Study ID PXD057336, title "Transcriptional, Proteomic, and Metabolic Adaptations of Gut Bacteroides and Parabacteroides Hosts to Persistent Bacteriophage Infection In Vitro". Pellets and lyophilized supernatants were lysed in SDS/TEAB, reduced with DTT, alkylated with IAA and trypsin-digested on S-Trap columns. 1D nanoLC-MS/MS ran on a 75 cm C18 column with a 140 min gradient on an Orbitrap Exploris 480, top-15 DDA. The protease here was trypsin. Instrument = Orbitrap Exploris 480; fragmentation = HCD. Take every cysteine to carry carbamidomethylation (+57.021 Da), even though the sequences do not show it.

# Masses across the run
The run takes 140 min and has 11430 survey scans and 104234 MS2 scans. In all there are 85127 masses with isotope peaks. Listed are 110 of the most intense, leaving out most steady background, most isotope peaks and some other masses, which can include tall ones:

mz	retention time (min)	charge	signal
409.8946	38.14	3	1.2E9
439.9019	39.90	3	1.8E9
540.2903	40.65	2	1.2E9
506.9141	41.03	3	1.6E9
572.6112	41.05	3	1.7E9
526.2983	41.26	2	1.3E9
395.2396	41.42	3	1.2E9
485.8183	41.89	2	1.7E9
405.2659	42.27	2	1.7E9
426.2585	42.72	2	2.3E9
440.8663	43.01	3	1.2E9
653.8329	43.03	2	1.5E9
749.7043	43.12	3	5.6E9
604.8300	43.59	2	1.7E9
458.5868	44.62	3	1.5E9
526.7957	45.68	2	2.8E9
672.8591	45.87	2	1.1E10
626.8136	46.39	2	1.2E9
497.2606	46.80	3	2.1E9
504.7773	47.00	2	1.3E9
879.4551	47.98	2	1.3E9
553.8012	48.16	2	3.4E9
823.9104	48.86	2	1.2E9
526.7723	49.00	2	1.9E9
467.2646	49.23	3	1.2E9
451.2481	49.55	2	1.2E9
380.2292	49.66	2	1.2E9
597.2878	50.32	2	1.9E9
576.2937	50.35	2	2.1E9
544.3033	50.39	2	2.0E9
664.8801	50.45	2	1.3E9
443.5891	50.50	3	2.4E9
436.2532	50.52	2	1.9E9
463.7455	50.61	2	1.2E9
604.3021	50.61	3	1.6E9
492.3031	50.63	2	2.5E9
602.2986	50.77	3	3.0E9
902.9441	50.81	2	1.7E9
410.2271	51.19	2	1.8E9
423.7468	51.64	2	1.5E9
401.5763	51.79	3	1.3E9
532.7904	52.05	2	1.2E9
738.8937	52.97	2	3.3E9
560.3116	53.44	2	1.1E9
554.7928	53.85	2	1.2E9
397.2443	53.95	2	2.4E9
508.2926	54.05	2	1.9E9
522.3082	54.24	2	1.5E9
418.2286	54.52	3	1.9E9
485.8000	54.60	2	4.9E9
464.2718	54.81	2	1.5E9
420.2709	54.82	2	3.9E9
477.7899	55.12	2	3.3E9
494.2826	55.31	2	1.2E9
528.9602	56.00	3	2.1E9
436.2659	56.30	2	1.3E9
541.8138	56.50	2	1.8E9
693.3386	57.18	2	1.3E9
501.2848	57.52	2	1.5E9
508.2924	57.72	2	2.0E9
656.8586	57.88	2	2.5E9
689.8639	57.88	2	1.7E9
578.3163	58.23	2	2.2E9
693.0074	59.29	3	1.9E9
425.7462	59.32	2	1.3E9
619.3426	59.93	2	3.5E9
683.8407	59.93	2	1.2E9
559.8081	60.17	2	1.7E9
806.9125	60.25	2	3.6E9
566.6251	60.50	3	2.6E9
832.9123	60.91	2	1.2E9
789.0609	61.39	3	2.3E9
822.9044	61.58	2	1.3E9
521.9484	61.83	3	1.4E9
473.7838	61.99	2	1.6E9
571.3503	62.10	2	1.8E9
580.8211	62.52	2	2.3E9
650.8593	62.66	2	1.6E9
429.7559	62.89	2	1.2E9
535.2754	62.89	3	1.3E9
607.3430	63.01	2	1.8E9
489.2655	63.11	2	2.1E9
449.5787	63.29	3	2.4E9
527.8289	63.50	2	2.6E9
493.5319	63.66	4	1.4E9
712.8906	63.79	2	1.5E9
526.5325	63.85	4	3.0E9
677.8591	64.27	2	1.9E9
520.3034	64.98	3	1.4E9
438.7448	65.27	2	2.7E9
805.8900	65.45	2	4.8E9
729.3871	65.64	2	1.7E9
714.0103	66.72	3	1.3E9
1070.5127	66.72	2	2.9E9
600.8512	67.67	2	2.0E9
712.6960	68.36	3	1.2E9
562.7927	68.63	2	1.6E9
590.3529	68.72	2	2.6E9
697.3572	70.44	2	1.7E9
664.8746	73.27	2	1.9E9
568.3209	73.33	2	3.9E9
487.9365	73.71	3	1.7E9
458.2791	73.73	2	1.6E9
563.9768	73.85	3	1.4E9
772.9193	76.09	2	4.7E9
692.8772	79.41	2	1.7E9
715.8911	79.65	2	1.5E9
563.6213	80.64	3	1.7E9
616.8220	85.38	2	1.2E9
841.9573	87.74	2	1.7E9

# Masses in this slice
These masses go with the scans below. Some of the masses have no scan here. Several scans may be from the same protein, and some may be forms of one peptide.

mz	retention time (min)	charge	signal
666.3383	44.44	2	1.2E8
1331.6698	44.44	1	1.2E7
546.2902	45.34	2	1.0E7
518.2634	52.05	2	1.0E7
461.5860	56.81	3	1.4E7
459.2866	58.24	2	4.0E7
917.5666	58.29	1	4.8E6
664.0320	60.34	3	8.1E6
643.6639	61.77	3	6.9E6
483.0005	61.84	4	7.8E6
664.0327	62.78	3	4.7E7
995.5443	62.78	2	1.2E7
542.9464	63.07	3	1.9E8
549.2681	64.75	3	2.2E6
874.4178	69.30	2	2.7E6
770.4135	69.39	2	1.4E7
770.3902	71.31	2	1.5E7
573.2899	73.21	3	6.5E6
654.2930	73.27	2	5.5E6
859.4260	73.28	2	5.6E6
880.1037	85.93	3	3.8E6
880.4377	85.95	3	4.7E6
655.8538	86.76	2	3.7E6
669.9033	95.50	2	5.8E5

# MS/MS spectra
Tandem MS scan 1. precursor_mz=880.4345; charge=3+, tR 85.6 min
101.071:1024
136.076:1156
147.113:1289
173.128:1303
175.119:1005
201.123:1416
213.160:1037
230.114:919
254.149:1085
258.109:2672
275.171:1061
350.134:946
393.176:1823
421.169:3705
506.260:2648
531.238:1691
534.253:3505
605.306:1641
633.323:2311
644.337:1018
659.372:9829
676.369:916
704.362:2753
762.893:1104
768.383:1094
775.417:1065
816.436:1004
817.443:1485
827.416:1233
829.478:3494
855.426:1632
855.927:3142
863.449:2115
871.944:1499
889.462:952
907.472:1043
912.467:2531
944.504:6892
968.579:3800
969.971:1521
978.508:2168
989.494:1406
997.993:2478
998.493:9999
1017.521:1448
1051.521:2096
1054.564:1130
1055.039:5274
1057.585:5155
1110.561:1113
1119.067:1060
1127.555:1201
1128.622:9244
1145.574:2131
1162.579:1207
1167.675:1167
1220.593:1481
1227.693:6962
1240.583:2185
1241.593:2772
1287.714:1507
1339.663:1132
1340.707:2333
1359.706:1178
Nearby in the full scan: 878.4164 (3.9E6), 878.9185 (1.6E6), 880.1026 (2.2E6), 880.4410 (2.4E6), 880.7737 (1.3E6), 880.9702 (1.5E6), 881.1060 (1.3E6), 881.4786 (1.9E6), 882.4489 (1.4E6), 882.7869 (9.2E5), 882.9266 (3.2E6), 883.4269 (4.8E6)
Peak labels: 175.119 (y1), 775.417 (y6), 1241.593 (y10), 762.893 (y13^2+), 827.416 (y14^2+), 855.927 (y15^2+), 912.467 (y16^2+), 969.971 (y17^2+), 998.493 (y18^2+), 1055.039 (y19^2+), 1119.067 (y20^2+), 1162.579 (y21^2+), 201.123 (b2), 531.238 (b5), 644.337 (b6), 989.494 (y18-H2O^2+), 1110.561 (y20-NH3^2+), 173.128 (a2), 258.109 (GEA internal), 101.071 (Q immonium), 136.076 (Y immonium)
Peptide: LSDSQLGDLGEALVN(deam)STYSQKQER (confidence 50%)

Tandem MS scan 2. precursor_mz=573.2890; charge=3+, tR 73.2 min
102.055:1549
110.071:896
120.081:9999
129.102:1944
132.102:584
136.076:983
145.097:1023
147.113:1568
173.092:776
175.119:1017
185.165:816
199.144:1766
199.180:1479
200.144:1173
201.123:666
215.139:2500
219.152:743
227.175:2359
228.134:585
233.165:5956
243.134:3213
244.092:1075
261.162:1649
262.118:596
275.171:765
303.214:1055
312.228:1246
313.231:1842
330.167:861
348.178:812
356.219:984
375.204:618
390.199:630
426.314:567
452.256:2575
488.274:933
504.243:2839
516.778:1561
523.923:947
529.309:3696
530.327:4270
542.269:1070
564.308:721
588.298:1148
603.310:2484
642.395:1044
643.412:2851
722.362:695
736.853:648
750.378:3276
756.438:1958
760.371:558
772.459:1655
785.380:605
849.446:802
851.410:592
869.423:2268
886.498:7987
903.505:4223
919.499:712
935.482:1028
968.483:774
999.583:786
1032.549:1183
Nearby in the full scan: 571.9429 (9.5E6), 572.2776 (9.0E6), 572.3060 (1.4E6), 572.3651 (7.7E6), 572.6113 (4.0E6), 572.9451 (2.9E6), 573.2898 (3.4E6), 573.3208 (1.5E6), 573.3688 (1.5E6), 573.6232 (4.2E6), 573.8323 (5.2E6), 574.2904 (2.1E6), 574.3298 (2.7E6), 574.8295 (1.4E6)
Peak labels: 147.113 (y1), 275.171 (y3), 390.199 (y4), 504.243 (y5), 603.310 (y6), 750.378 (y7), 849.446 (y8), 542.269 (b5), 869.423 (b8), 968.483 (b9), 129.102 (y1-H2O), 201.123 (y2-NH3), 851.410 (b8-H2O), 244.092 (DGA internal), 330.167 (TEV internal), 102.055 (E immonium), 110.071 (H immonium), 120.081 (F immonium)
Peptide: GIHFSPTEVFVNDGAK (confidence 99%)
Likely also present: FLNEIGGGIVK, charge 2, m/z 573.83; its peaks: 375.204 (b3), 530.327 (y6), 643.412 (y7), 772.459 (y8), 886.498 (y9), 999.583 (y10)

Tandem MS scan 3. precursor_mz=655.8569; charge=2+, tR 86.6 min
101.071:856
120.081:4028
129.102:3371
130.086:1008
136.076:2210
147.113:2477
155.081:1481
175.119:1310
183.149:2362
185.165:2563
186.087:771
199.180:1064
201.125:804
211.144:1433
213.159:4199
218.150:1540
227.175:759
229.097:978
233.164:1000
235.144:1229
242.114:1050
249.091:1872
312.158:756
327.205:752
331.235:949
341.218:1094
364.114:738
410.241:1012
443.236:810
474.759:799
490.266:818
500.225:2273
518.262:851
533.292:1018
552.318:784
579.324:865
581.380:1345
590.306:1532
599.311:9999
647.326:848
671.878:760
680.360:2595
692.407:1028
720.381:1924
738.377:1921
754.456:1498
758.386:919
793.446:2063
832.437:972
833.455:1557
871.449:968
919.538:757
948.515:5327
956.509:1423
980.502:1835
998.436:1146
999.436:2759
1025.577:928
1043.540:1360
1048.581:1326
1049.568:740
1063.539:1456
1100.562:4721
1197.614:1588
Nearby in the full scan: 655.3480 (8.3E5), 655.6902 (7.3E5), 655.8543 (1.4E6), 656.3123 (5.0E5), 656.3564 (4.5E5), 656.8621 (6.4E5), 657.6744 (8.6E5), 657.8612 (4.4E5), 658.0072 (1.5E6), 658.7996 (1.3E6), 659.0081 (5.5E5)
Peak labels: 147.113 (y1), 218.150 (y2), 331.235 (y3), 533.292 (y5), 680.360 (y6), 793.446 (y7), 956.509 (y8), 1043.540 (y9), 1100.562 (y10), 1197.614 (y11), 599.311 (y11^2+), 211.144 (b2), 518.262 (b5), 129.102 (y1-H2O), 130.086 (y1-NH3), 201.125 (y2-NH3), 590.306 (y11-H2O^2+), 183.149 (a2), 490.266 (a5), 155.081 (PG internal), 242.114 (PGS internal), 120.081 (F immonium), 136.076 (Y immonium)
Peptide: LPGSYLFSDIAK (confidence 90%)
Likely also present: M(ox)TDPIADYLTR, charge 2, m/z 656.31; its peaks: 175.119 (y1), 249.091 (b2), 552.318 (y4), 738.377 (y6), 948.515 (y8), 1063.539 (y9)

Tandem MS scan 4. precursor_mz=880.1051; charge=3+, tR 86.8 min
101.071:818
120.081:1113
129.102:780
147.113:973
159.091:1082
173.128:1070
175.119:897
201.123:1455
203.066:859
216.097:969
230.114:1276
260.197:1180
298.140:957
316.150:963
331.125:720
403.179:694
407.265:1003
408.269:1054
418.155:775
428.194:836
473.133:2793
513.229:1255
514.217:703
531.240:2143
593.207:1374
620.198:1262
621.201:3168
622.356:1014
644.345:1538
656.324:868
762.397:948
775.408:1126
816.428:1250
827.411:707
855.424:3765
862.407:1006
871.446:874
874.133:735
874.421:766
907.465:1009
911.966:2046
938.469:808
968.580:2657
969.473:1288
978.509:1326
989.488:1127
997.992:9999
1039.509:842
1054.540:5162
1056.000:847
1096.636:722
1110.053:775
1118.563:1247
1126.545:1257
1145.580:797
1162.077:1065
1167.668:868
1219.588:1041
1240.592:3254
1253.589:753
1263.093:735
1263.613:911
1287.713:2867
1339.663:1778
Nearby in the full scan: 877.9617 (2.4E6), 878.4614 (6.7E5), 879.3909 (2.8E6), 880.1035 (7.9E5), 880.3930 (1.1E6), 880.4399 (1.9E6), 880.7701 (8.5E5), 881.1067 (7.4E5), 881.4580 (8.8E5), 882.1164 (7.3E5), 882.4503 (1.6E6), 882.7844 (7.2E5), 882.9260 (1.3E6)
Peak labels: 175.119 (y1), 775.408 (y6), 938.469 (y7), 1039.509 (y8), 1126.545 (y9), 1240.592 (y10), 1339.663 (y11), 762.397 (y13^2+), 855.424 (y15^2+), 911.966 (y16^2+), 969.473 (y17^2+), 997.992 (y18^2+), 1054.540 (y19^2+), 1118.563 (y20^2+), 1162.077 (y21^2+), 1219.588 (y22^2+), 1263.093 (y23^2+), 201.123 (b2), 316.150 (b3), 403.179 (b4), 531.240 (b5), 989.488 (y18-NH3^2+), 1110.053 (y20-NH3^2+), 298.140 (b3-H2O), 513.229 (b5-H2O), 514.217 (b5-NH3), 173.128 (a2), 874.421 (p-NH3^3+), 203.066 (SD internal), 216.097 (SQ internal), 331.125 (DSQ internal), 418.155 (SDSQ internal), 101.071 (Q immonium)
Peptide: LSDSQLGDLGEALVNSTYSQKQER (confidence 99%)

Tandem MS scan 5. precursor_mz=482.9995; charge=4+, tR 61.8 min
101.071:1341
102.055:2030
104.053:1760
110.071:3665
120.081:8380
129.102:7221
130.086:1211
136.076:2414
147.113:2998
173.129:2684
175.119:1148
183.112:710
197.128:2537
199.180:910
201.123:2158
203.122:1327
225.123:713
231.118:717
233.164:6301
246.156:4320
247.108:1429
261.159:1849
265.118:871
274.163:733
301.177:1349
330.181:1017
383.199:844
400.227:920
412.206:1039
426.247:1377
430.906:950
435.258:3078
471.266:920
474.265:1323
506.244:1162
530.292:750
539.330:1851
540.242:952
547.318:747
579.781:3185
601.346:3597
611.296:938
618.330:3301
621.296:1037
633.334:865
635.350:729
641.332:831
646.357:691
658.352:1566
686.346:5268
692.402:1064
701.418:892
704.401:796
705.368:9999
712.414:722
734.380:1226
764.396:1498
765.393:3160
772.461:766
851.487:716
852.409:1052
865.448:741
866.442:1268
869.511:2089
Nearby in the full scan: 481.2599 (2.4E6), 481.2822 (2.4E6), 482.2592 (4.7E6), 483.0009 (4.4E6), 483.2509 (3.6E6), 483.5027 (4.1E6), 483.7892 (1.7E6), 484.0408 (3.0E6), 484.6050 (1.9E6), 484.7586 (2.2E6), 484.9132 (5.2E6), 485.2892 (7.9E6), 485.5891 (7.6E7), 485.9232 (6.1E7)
Peak labels: 175.119 (y1), 246.156 (y2), 474.265 (y4), 686.346 (y6), 412.206 (y7^2+), 506.244 (y9^2+), 579.781 (y10^2+), 530.292 (b5), 658.352 (b6), 101.071 (Q immonium), 110.071 (H immonium), 120.081 (F immonium)
Peptide: SSKLNQLFSTHPDLDAR (confidence 99%)

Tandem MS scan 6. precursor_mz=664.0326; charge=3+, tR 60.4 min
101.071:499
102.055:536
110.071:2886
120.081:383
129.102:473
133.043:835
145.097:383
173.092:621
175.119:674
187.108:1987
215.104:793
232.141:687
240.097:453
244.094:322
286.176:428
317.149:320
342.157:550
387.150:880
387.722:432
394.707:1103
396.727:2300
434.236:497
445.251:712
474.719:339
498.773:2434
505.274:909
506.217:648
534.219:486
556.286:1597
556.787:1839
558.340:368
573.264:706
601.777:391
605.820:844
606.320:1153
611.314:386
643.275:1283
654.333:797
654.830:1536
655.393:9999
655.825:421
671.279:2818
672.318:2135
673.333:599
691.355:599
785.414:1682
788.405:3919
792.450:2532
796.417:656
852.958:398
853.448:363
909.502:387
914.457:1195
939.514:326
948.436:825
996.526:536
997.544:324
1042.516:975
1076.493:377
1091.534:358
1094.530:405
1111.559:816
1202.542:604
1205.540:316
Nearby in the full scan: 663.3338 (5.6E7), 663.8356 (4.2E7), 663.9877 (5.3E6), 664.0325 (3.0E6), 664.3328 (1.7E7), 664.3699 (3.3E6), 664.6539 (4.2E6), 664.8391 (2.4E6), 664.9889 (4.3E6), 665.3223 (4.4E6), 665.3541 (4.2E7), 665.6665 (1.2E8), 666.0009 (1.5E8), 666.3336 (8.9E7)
Peak labels: 145.097 (y3^2+), 1091.534 (y12), 796.417 (y17^2+), 852.958 (y18^2+), 909.502 (y19^2+), 173.092 (b2), 286.176 (b3), 129.102 (y1-H2O), 187.108 (y4-NH3^2+), 101.071 (Q immonium)
Peptide: TALLTSALKDGISSQGGTAAK (confidence 90%)
Likely also present: RTDAEVIEQCPWATTGR, charge 3, m/z 663.98; its peaks: 175.119 (y1), 232.141 (y2), 434.236 (y4), 505.274 (y5), 573.264 (b5), 691.355 (y6), 785.414 (b7), 788.405 (y7), 914.457 (b8), 948.436 (y8), 1042.516 (b9), 1076.493 (y9), 1202.542 (b10), 1205.540 (y10)

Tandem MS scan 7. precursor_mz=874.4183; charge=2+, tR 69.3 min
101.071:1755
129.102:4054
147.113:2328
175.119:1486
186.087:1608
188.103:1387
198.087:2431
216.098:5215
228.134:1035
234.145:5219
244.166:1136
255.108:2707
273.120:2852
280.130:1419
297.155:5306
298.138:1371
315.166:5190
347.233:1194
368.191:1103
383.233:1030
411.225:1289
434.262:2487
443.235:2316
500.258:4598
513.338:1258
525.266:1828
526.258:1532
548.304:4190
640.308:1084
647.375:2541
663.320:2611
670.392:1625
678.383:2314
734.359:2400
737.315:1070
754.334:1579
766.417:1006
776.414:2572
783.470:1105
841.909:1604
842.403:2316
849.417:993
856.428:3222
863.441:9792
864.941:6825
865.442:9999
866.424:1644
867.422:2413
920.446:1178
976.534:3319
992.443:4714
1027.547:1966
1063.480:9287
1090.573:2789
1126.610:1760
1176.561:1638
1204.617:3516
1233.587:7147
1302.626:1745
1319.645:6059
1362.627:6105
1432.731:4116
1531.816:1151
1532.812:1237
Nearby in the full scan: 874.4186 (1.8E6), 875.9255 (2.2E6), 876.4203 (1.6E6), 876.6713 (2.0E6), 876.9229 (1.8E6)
Peak labels: 175.119 (y1), 443.235 (y4), 500.258 (y5), 663.320 (y6), 734.359 (y7), 992.443 (y9), 1063.480 (y10), 1176.561 (y11), 1233.587 (y12), 1362.627 (y13), 186.087 (b2), 273.120 (b3), 255.108 (b3-H2O), 368.191 (b4-H2O), 867.422 (b9-H2O), 297.155 (NSI-H2O internal), 315.166 (NSI internal)
Peptide: ANSIEGLAEEAYGPGNR (confidence 99%)

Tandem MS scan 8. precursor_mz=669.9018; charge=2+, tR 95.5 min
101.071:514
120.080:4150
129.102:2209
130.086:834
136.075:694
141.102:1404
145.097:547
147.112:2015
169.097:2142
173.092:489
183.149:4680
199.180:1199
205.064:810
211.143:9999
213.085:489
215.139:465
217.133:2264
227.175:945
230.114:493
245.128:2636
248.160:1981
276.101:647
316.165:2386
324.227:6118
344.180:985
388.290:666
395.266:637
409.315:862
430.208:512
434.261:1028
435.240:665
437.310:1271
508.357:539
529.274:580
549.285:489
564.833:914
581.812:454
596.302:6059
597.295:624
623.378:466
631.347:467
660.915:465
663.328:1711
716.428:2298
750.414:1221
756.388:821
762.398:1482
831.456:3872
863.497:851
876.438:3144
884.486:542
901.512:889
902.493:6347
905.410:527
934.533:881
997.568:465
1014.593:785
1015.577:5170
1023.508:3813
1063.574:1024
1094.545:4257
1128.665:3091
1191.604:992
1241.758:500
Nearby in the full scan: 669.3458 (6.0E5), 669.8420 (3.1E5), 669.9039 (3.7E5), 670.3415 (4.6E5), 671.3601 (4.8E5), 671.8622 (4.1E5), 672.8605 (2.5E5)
Peak labels: 147.112 (y1), 902.493 (y7), 1015.577 (y8), 1128.665 (y9), 564.833 (y9^2+), 211.143 (b2), 324.227 (b3), 437.310 (b4), 129.102 (y1-H2O), 130.086 (y1-NH3), 884.486 (y7-H2O), 997.568 (y8-H2O), 183.149 (a2), 409.315 (a4)
Peptide: IPILEEDLLRK (confidence 60%)
Likely also present: M(ox)GAEAIYDLLAR, charge 2, m/z 669.84; its peaks: 205.064 (b2), 276.101 (b3), 750.414 (y6), 863.497 (y7), 934.533 (y8), 1063.574 (y9)

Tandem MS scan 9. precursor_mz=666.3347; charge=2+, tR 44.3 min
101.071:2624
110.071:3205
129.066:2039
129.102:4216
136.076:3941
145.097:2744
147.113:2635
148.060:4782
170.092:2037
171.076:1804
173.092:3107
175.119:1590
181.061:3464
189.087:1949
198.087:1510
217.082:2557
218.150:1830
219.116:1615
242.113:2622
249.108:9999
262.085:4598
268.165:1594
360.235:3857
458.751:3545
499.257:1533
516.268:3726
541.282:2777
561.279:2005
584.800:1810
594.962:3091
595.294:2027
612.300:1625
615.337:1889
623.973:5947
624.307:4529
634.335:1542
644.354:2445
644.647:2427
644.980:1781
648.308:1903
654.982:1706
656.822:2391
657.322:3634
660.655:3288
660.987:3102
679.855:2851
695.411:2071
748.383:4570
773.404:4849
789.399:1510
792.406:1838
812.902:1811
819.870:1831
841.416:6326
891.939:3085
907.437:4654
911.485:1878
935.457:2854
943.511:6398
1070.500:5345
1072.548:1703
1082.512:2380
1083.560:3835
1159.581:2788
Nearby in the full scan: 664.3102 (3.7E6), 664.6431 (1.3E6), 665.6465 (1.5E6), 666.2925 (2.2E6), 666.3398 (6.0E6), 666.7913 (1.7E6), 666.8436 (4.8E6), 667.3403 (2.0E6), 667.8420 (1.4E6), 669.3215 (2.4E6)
Peak labels: 148.060 (y1), 249.108 (y2), 516.268 (y5), 644.354 (y6), 773.404 (y7), 943.511 (y9), 1072.548 (y10), 1159.581 (y11), 173.092 (b2), 1083.560 (b11), 242.113 (b3-H2O), 145.097 (a2), 268.165 (PAV internal)
Peptide: ATSEGIEKPAVTE (confidence 90%)

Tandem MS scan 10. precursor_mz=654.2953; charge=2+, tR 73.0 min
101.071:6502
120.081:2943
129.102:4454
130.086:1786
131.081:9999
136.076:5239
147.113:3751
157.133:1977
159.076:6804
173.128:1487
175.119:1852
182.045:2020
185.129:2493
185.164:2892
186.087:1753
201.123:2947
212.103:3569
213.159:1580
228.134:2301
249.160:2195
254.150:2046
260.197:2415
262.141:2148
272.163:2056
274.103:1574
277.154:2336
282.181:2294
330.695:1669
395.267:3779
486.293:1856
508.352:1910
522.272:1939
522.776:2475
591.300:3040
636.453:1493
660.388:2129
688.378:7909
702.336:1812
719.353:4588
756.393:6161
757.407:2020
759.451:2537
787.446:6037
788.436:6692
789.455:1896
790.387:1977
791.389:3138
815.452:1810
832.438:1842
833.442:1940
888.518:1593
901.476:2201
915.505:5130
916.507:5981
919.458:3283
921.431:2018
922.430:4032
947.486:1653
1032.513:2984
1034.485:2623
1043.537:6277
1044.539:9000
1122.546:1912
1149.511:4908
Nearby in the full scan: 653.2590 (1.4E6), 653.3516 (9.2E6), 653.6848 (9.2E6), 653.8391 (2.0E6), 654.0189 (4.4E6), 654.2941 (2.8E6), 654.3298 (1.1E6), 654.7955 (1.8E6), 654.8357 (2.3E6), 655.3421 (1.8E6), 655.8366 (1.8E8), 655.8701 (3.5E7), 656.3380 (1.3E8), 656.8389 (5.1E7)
Peak labels: 147.113 (y1), 260.197 (y2), 756.393 (y6), 919.458 (y7), 1034.485 (y8), 1149.511 (y9), 159.076 (b2), 274.103 (b3), 129.102 (y1-H2O), 130.086 (y1-NH3), 131.081 (a2), 120.081 (F immonium), 136.076 (Y immonium)
Peptide: SADDYGYEFLK (confidence 99%)
Likely also present: IDRFGVVQPNIQSLEDK, charge 3, m/z 653.35; its peaks: 262.141 (y2), 591.300 (y5), 688.378 (b6), 719.353 (y6), 787.446 (b7), 832.438 (y7), 915.505 (b8), 1043.537 (y9)

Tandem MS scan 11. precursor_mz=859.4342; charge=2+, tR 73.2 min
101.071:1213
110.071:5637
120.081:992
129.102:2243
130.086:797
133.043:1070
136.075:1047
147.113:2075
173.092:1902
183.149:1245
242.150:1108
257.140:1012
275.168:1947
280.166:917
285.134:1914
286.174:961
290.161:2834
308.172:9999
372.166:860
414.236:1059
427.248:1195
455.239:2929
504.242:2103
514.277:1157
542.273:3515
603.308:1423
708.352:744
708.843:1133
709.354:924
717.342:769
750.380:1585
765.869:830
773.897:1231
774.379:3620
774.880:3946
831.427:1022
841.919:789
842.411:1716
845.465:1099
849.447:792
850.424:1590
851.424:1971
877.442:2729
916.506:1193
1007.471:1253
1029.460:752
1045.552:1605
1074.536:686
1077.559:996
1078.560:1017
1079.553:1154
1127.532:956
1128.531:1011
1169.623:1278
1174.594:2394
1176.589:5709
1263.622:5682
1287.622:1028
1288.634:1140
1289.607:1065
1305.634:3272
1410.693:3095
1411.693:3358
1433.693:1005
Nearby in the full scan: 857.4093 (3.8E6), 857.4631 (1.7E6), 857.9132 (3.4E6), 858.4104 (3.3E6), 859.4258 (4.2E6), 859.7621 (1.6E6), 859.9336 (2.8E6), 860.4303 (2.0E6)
The same neutral mass as scan 2, in a different charge state and at about the same time. Recurring here: that scan's b5, y1, y3, y5, y6, y7 and y8.
Peak labels: 147.113 (y1), 275.168 (y3), 504.242 (y5), 603.308 (y6), 750.380 (y7), 849.447 (y8), 1176.589 (y11), 1263.622 (y12), 1410.693 (y13), 774.379 (y14^2+), 308.172 (b3), 455.239 (b4), 542.273 (b5), 129.102 (y1-H2O), 130.086 (y1-NH3), 765.869 (y14-NH3^2+), 290.161 (b3-H2O), 427.248 (a4), 514.277 (a5), 850.424 (p-H2O^2+), 257.140 (HF-CO internal), 285.134 (HF internal), 372.166 (HFS internal), 110.071 (H immonium), 120.081 (F immonium), 774.880 (y14^2+ M+1), 1411.693 (y13 M+1)
Peptide: GIHFSPTEVFVNDGAK (confidence 95%)

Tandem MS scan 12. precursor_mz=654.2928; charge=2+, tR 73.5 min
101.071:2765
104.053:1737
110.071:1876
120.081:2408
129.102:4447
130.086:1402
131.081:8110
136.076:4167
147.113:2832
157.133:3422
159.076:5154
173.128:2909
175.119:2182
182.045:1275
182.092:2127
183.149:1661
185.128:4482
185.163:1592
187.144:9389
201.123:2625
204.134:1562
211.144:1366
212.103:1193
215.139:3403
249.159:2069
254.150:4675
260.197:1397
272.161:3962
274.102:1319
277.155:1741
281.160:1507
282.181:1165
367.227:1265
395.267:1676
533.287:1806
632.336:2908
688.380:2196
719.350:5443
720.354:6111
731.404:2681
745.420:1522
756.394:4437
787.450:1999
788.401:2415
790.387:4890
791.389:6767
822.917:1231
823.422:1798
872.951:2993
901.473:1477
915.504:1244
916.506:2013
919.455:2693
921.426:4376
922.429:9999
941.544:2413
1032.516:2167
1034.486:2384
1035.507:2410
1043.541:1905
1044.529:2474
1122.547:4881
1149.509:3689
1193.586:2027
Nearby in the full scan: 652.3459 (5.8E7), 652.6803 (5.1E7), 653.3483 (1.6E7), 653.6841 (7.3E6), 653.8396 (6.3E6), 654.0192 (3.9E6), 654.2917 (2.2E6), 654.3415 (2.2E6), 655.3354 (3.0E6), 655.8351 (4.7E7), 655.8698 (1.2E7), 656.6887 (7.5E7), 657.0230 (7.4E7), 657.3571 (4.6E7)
Same precursor as scan 10 and at about the same time. Recurring here: scan 10's b2, b3, y1, y2, y6, y7, y8 and y9.
Peak labels: 147.113 (y1), 260.197 (y2), 756.394 (y6), 919.455 (y7), 1034.486 (y8), 1149.509 (y9), 159.076 (b2), 274.102 (b3), 129.102 (y1-H2O), 130.086 (y1-NH3), 131.081 (a2), 120.081 (F immonium), 136.076 (Y immonium)
Peptide: SADDYGYEFLK (confidence 99%)
Likely also present: IASIMAGEGMLGR, charge 2, m/z 653.34; its peaks: 175.119 (y1), 185.128 (b2), 272.161 (b3), 533.287 (y5), 719.350 (y7), 790.387 (y8), 921.426 (y9)

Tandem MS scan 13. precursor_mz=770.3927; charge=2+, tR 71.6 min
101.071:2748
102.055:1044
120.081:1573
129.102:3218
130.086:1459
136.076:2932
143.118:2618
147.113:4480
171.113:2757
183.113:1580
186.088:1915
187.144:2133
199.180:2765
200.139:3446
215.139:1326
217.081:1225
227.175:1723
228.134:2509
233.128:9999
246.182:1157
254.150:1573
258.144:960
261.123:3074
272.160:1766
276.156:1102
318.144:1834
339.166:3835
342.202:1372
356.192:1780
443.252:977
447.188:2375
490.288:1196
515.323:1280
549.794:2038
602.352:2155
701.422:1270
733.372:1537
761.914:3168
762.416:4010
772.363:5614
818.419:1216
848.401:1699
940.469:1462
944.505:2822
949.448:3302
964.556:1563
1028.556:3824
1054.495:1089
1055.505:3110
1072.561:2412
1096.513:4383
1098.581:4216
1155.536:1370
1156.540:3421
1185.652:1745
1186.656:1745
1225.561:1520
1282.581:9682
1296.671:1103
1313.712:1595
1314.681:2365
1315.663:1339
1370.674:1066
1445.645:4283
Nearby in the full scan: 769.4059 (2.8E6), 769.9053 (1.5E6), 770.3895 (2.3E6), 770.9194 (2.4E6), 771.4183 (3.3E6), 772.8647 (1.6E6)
Peak labels: 147.113 (y1), 246.182 (y2), 1054.495 (y9), 1155.536 (y10), 171.113 (b2), 272.160 (b3), 129.102 (y1-H2O), 130.086 (y1-NH3), 254.150 (b3-H2O), 143.118 (a2), 101.071 (Q immonium), 102.055 (E immonium), 136.076 (Y immonium)
Peptide: AVTLTDAQMAEYVK (confidence 90%)

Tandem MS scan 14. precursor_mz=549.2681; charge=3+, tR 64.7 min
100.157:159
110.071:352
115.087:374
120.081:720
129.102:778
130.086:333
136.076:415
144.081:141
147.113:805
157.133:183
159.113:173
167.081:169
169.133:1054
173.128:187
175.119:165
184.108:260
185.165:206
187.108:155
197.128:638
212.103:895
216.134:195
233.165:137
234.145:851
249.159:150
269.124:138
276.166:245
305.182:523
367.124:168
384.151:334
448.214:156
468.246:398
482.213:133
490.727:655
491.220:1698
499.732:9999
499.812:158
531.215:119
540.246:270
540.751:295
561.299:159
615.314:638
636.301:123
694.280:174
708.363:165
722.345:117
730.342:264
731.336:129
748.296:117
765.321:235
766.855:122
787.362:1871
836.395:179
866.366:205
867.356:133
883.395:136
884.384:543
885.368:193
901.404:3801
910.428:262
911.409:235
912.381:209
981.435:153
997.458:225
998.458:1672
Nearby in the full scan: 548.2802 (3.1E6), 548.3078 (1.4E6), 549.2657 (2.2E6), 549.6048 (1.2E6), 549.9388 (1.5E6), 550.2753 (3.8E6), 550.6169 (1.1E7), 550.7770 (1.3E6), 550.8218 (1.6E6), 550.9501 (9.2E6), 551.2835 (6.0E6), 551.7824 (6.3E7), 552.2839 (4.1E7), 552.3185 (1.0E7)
Peak labels: no ion series assigned
Peptide: unidentified

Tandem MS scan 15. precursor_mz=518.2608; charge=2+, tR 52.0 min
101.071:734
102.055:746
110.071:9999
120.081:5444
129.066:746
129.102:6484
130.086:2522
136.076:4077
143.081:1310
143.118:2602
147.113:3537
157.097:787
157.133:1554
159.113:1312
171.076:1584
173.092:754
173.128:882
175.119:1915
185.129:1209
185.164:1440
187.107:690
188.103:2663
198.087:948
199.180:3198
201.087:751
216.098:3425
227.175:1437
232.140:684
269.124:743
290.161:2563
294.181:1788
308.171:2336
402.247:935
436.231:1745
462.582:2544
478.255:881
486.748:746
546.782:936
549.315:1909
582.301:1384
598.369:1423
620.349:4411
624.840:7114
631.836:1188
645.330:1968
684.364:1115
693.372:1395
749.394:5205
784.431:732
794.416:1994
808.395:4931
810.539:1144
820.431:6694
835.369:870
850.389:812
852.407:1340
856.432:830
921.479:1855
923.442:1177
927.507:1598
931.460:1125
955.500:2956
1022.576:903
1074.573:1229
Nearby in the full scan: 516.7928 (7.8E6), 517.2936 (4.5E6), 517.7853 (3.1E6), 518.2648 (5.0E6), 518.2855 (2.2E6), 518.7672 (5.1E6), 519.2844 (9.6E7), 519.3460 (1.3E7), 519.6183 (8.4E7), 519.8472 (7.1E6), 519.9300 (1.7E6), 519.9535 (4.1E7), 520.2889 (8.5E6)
Peak labels: 175.119 (y1), 436.231 (y3), 549.315 (y4), 620.349 (y5), 749.394 (y6), 820.431 (y7), 921.479 (y8), 216.098 (b2), 198.087 (b2-H2O), 269.124 (b3-H2O), 188.103 (a2), 102.055 (E immonium), 120.081 (F immonium)
Peptide: NTAEALFNR (confidence 90%)

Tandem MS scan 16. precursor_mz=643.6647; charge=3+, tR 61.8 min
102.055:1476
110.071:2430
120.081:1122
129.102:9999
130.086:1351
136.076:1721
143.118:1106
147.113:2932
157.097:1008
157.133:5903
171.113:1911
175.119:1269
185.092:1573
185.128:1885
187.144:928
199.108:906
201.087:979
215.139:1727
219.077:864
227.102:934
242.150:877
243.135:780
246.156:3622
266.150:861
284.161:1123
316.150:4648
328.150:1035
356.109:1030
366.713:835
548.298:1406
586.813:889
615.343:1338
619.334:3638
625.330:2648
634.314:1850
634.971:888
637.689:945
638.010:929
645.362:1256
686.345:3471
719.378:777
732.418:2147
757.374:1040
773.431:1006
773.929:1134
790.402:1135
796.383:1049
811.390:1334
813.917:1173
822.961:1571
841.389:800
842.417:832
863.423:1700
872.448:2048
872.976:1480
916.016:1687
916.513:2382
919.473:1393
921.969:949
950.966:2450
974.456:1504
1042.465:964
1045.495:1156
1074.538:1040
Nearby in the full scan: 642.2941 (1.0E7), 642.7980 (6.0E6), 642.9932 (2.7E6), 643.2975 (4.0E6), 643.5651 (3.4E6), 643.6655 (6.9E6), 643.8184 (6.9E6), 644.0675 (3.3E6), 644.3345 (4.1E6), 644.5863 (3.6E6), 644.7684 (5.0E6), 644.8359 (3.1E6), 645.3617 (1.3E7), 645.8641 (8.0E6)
The same neutral mass as scan 5, at another charge and at about the same time. Shared peaks include scan 5's y1, y2 and y6.
Peak labels: 175.119 (y1), 246.156 (y2), 686.345 (y6), 757.374 (y13^2+), 813.917 (y14^2+), 842.417 (b15^2+), 110.071 (H immonium), 120.081 (F immonium)
Peptide: SSKLNQLFSTHPDLDAR (confidence 90%)

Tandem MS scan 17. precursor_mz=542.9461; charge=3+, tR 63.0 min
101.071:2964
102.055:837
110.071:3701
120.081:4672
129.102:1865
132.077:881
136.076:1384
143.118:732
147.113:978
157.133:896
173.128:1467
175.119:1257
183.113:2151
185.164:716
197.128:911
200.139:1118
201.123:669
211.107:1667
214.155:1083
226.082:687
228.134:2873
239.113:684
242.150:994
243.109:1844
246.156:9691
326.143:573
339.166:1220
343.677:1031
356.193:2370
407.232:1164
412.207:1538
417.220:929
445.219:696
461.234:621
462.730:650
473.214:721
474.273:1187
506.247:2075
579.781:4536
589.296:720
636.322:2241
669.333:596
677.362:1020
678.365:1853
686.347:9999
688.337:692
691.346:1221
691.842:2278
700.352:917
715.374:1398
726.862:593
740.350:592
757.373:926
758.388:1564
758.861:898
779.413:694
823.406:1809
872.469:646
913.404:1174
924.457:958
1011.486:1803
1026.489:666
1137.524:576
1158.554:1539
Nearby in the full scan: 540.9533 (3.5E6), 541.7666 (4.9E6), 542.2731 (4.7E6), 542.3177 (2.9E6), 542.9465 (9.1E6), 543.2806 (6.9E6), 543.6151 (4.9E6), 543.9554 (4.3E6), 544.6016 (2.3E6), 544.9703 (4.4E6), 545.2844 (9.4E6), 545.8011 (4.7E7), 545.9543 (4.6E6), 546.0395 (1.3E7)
Relative to scan 5, this peptide measures about 302.15 Da lighter. Recurring here: that scan's y1, y2, y6, y7^2+, y9^2+ and y10^2+. Shifted by that mass: scan 5's b5 to 228.134 (b2 here), b6 to 356.193 (b3 here).
Peak labels: 175.119 (y1), 246.156 (y2), 589.296 (y5), 686.347 (y6), 343.677 (y6^2+), 823.406 (y7), 412.207 (y7^2+), 924.457 (y8), 462.730 (y8^2+), 1011.486 (y9), 506.247 (y9^2+), 1158.554 (y10), 579.781 (y10^2+), 636.322 (y11^2+), 700.352 (y12^2+), 757.373 (y13^2+), 228.134 (b2), 356.193 (b3), 691.346 (b12^2+), 726.862 (b13^2+), 691.842 (y12-NH3^2+), 211.107 (b2-NH3), 339.166 (b3-NH3), 200.139 (a2), 214.155 (QL-CO internal), 239.113 (TH internal), 242.150 (QL internal), 243.109 (NQ internal), 473.214 (FSTH internal), 101.071 (Q immonium), 110.071 (H immonium), 120.081 (F immonium)
Peptide: LNQLFSTHPDLDAR (confidence 99%)

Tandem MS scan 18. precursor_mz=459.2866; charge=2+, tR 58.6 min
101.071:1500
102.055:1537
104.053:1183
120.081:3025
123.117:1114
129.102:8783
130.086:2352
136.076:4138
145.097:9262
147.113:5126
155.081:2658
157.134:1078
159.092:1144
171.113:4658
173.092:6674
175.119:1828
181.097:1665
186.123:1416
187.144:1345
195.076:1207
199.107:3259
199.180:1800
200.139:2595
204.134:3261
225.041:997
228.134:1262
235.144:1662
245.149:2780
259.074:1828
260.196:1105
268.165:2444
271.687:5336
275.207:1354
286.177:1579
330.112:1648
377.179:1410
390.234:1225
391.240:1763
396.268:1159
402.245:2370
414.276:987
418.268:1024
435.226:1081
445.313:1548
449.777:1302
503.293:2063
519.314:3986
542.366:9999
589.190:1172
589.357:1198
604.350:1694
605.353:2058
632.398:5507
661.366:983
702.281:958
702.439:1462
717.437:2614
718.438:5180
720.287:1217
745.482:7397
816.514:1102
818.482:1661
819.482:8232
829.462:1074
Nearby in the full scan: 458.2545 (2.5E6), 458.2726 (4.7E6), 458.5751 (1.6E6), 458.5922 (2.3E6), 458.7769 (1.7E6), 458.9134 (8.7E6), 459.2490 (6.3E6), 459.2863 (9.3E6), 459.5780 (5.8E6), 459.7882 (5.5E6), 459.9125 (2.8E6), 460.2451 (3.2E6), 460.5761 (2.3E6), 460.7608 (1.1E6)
Peak labels: 147.113 (y1), 260.196 (y2), 418.268 (y4), 519.314 (y5), 632.398 (y6), 745.482 (y7), 816.514 (y8), 173.092 (b2), 286.177 (b3), 129.102 (y1-H2O), 130.086 (y1-NH3), 155.081 (b2-H2O), 268.165 (b3-H2O), 145.097 (a2)
Peptide: TALLTSALK (confidence 99%)

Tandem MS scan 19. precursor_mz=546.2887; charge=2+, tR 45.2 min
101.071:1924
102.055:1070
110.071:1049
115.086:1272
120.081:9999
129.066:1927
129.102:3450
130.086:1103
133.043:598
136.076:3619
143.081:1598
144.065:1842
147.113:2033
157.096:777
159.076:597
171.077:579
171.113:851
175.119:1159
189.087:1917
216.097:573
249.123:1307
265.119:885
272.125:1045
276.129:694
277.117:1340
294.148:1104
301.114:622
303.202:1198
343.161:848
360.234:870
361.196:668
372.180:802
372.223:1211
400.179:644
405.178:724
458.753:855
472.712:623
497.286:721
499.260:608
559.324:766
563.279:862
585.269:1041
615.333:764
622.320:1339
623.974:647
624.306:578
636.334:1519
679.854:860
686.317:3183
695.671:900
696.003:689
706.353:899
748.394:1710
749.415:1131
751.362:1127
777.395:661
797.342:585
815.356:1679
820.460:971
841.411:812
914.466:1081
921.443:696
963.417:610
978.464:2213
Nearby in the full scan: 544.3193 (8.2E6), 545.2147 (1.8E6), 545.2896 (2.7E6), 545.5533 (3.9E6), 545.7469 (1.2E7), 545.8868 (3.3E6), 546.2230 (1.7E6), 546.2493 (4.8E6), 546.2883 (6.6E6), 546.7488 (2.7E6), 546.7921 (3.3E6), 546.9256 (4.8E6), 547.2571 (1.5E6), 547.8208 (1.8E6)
Peak labels: 147.113 (y1), 372.223 (y4), 636.334 (y6), 749.415 (y7), 820.460 (y8), 143.081 (b2), 272.125 (b3), 343.161 (b4), 129.102 (y1-H2O), 130.086 (y1-NH3), 115.086 (a2), 102.055 (E immonium), 136.076 (Y immonium)
Peptide: AAEAIYTPAGK (confidence 99%)
Likely also present: GAFETYQM(ox)K, charge 2, m/z 545.75; its peaks: 129.066 (b2), 294.148 (y2), 405.178 (b4), 585.269 (y4), 686.317 (y5), 797.342 (b7), 815.356 (y6)

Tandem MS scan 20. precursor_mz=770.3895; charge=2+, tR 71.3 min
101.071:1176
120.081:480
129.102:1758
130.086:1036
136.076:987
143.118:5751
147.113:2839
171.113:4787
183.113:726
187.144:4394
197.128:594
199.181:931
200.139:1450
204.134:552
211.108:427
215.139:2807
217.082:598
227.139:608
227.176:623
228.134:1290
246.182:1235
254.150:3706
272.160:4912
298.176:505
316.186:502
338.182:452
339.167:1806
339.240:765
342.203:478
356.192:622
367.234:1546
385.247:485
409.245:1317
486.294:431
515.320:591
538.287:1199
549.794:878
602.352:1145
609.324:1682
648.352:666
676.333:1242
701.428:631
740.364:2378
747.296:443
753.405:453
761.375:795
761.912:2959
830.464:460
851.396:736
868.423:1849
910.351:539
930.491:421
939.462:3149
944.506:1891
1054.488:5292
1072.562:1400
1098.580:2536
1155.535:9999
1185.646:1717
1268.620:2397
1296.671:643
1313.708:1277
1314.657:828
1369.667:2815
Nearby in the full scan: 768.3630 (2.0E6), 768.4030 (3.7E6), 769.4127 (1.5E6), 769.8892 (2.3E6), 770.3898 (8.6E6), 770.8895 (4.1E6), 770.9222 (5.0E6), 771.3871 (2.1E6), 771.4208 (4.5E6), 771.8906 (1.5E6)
Same precursor as scan 13 and at about the same time. The peaks in common include scan 13's b2, b3, y1, y2, y9 and y10.
Peak labels: 147.113 (y1), 246.182 (y2), 409.245 (y3), 538.287 (y4), 609.324 (y5), 740.364 (y6), 868.423 (y7), 939.462 (y8), 1054.488 (y9), 1155.535 (y10), 1268.620 (y11), 1369.667 (y12), 171.113 (b2), 272.160 (b3), 385.247 (b4), 486.294 (b5), 129.102 (y1-H2O), 130.086 (y1-NH3), 851.396 (y7-NH3), 676.333 (y12-H2O^2+), 254.150 (b3-H2O), 367.234 (b4-H2O), 143.118 (a2), 187.144 (TL-CO internal), 197.128 (TL-H2O internal), 215.139 (TL internal), 217.082 (TD internal), 298.176 (TLT-H2O internal), 316.186 (TLT internal), 101.071 (Q immonium), 136.076 (Y immonium)
Peptide: AVTLTDAQMAEYVK (confidence 99%)
Likely also present: QVQLQNEVNELVK, charge 2, m/z 770.92; its peaks: 228.134 (b2), 356.192 (b3), 602.352 (y5), 830.464 (y7), 944.506 (y8), 1072.562 (y9), 1185.646 (y10), 1313.708 (y11)

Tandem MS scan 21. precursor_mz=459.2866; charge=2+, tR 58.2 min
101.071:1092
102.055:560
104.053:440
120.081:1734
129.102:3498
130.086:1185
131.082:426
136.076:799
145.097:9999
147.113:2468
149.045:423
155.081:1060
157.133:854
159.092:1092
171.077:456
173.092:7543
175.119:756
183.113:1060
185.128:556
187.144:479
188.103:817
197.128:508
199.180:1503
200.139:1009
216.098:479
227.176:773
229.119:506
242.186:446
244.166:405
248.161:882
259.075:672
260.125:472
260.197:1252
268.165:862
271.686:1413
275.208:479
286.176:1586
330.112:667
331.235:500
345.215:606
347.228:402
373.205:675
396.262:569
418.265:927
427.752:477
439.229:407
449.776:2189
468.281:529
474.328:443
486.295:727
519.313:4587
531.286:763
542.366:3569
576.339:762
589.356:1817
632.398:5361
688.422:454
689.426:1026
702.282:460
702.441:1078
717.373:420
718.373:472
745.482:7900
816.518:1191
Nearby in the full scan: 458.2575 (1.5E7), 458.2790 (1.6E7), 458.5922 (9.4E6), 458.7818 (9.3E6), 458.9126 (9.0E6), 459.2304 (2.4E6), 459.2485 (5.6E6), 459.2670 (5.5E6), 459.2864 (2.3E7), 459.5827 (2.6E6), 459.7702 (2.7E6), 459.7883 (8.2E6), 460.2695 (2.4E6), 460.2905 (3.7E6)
Same precursor as scan 18 and at about the same time. Shared peaks include scan 18's b3, y1, y2, y4, y5, y6, y7 and y8.
Peak labels: 147.113 (y1), 260.197 (y2), 331.235 (y3), 418.265 (y4), 519.313 (y5), 632.398 (y6), 745.482 (y7), 816.518 (y8), 173.092 (b2), 286.176 (b3), 129.102 (y1-H2O), 130.086 (y1-NH3), 242.186 (y2-H2O), 155.081 (b2-H2O), 268.165 (b3-H2O), 145.097 (a2), 157.133 (AL-CO internal), 185.128 (AL internal), 199.180 (LL-CO internal), 227.176 (LL internal), 260.125 (TSA internal), 373.205 (LTSA internal)
Peptide: TALLTSALK (confidence 99%)

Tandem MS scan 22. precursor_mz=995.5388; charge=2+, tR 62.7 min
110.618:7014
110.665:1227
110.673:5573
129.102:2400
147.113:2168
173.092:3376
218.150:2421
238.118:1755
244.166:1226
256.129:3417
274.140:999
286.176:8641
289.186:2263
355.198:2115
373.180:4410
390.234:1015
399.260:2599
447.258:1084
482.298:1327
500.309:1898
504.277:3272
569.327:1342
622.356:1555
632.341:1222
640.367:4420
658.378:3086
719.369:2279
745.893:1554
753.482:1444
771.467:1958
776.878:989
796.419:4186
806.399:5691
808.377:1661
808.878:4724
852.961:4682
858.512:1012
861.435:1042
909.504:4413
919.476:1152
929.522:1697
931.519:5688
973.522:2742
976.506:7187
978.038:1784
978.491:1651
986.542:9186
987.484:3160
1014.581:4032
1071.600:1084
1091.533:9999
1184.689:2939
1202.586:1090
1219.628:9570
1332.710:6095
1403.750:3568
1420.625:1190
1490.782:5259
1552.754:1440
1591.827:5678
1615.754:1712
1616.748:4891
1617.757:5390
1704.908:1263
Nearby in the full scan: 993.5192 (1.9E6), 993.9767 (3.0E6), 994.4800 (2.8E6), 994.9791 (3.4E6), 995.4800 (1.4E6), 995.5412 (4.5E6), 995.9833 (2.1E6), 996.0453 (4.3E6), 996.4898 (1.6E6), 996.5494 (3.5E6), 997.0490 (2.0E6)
The same neutral mass as scan 6, at another charge, but 2 min later. The peaks in common include that scan's b2, b3, y12, y17^2+, y18^2+ and y19^2+.
Peak labels: 147.113 (y1), 218.150 (y2), 289.186 (y3), 390.234 (y4), 447.258 (y5), 504.277 (y6), 632.341 (y7), 719.369 (y8), 806.399 (y9), 919.476 (y10), 976.506 (y11), 1091.533 (y12), 1219.628 (y13), 1332.710 (y14), 1403.750 (y15), 1490.782 (y16), 745.893 (y16^2+), 1591.827 (y17), 796.419 (y17^2+), 1704.908 (y18), 852.961 (y18^2+), 909.504 (y19^2+), 173.092 (b2), 286.176 (b3), 399.260 (b4), 500.309 (b5), 658.378 (b7), 771.467 (b8), 1014.581 (b10), 1071.600 (b11), 1184.689 (b12), 129.102 (y1-H2O), 482.298 (b5-H2O), 569.327 (b6-H2O), 640.367 (b7-H2O), 986.542 (p-H2O^2+)
Peptide: TALLTSALKDGISSQGGTAAK (confidence 90%)

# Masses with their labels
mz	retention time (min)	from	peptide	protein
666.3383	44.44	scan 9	ATSEGIEKPAVTE	Peptidase (A0A414LFS7)
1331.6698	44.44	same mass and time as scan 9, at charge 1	ATSEGIEKPAVTE	Peptidase (A0A414LFS7)
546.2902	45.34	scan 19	AAEAIYTPAGK	dapL
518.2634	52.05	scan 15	NTAEALFNR	NADH:ubiquinone reductase (non-electrogenic) (A0A4Q5H5Z7)
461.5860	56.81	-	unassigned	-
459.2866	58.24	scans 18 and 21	TALLTSALK	Peptidase (A0A414LFS7)
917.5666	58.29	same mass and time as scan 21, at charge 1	TALLTSALK	Peptidase (A0A414LFS7)
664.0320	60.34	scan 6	TALLTSALKDGISSQGGTAAK	Peptidase (A0A414LFS7)
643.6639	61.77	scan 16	SSKLNQLFSTHPDLDAR	Peptidase (A0A414LFS7)
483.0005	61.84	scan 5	SSKLNQLFSTHPDLDAR	Peptidase (A0A414LFS7)
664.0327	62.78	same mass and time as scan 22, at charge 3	TALLTSALKDGISSQGGTAAK	Peptidase (A0A414LFS7)
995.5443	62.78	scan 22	TALLTSALKDGISSQGGTAAK	Peptidase (A0A414LFS7)
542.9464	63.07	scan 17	LNQLFSTHPDLDAR	Peptidase (A0A414LFS7)
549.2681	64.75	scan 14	unassigned	-
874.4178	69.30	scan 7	ANSIEGLAEEAYGPGNR	NADH:ubiquinone reductase (non-electrogenic) (A0A4Q5H5Z7)
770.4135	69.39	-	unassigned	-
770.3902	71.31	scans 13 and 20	AVTLTDAQMAEYVK	Peptidase (A0A414LFS7)
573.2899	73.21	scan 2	GIHFSPTEVFVNDGAK	dapL
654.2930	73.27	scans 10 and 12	SADDYGYEFLK	Peptidase (A0A414LFS7)
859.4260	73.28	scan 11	GIHFSPTEVFVNDGAK	dapL
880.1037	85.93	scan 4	LSDSQLGDLGEALVNSTYSQKQER	Peptidase (A0A414LFS7)
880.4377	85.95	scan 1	LSDSQLGDLGEALVN(deam)STYSQKQER (uncertain)	Peptidase (A0A414LFS7), if the peptide is right
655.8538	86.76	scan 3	LPGSYLFSDIAK	dapL
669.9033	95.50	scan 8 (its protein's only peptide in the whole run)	IPILEEDLLRK (uncertain)	SIR2 family protein (A0AAW4ZJ58), if the peptide is right (rests on one peptide)

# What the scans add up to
- Scans 2, 3, 11 and 19: 3 peptides of LL-diaminopimelate aminotransferase (dapL, A0A3E4L0M9, Bacteroides intestinalis). These scans cover residues 11-22, 94-109 and 301-311 of its 410 residues.
- Scans 4, 5, 6, 9, 10, 12, 13, 16, 17, 18, 20, 21 and 22: 8 peptides of Peptidase (DW712_05370, A0A414LFS7, Bacteroides intestinalis). These scans cover residues 39-52, 147-202, 230-246 and 254-266 of its 266 residues. Scan 1 may belong here too.
- Scans 7 and 15: 2 peptides of NADH:ubiquinone reductase (non-electrogenic) (EAJ06_21065, A0A4Q5H5Z7, Bacteroides intestinalis). These scans cover residues 135-143 and 273-289 of its 430 residues.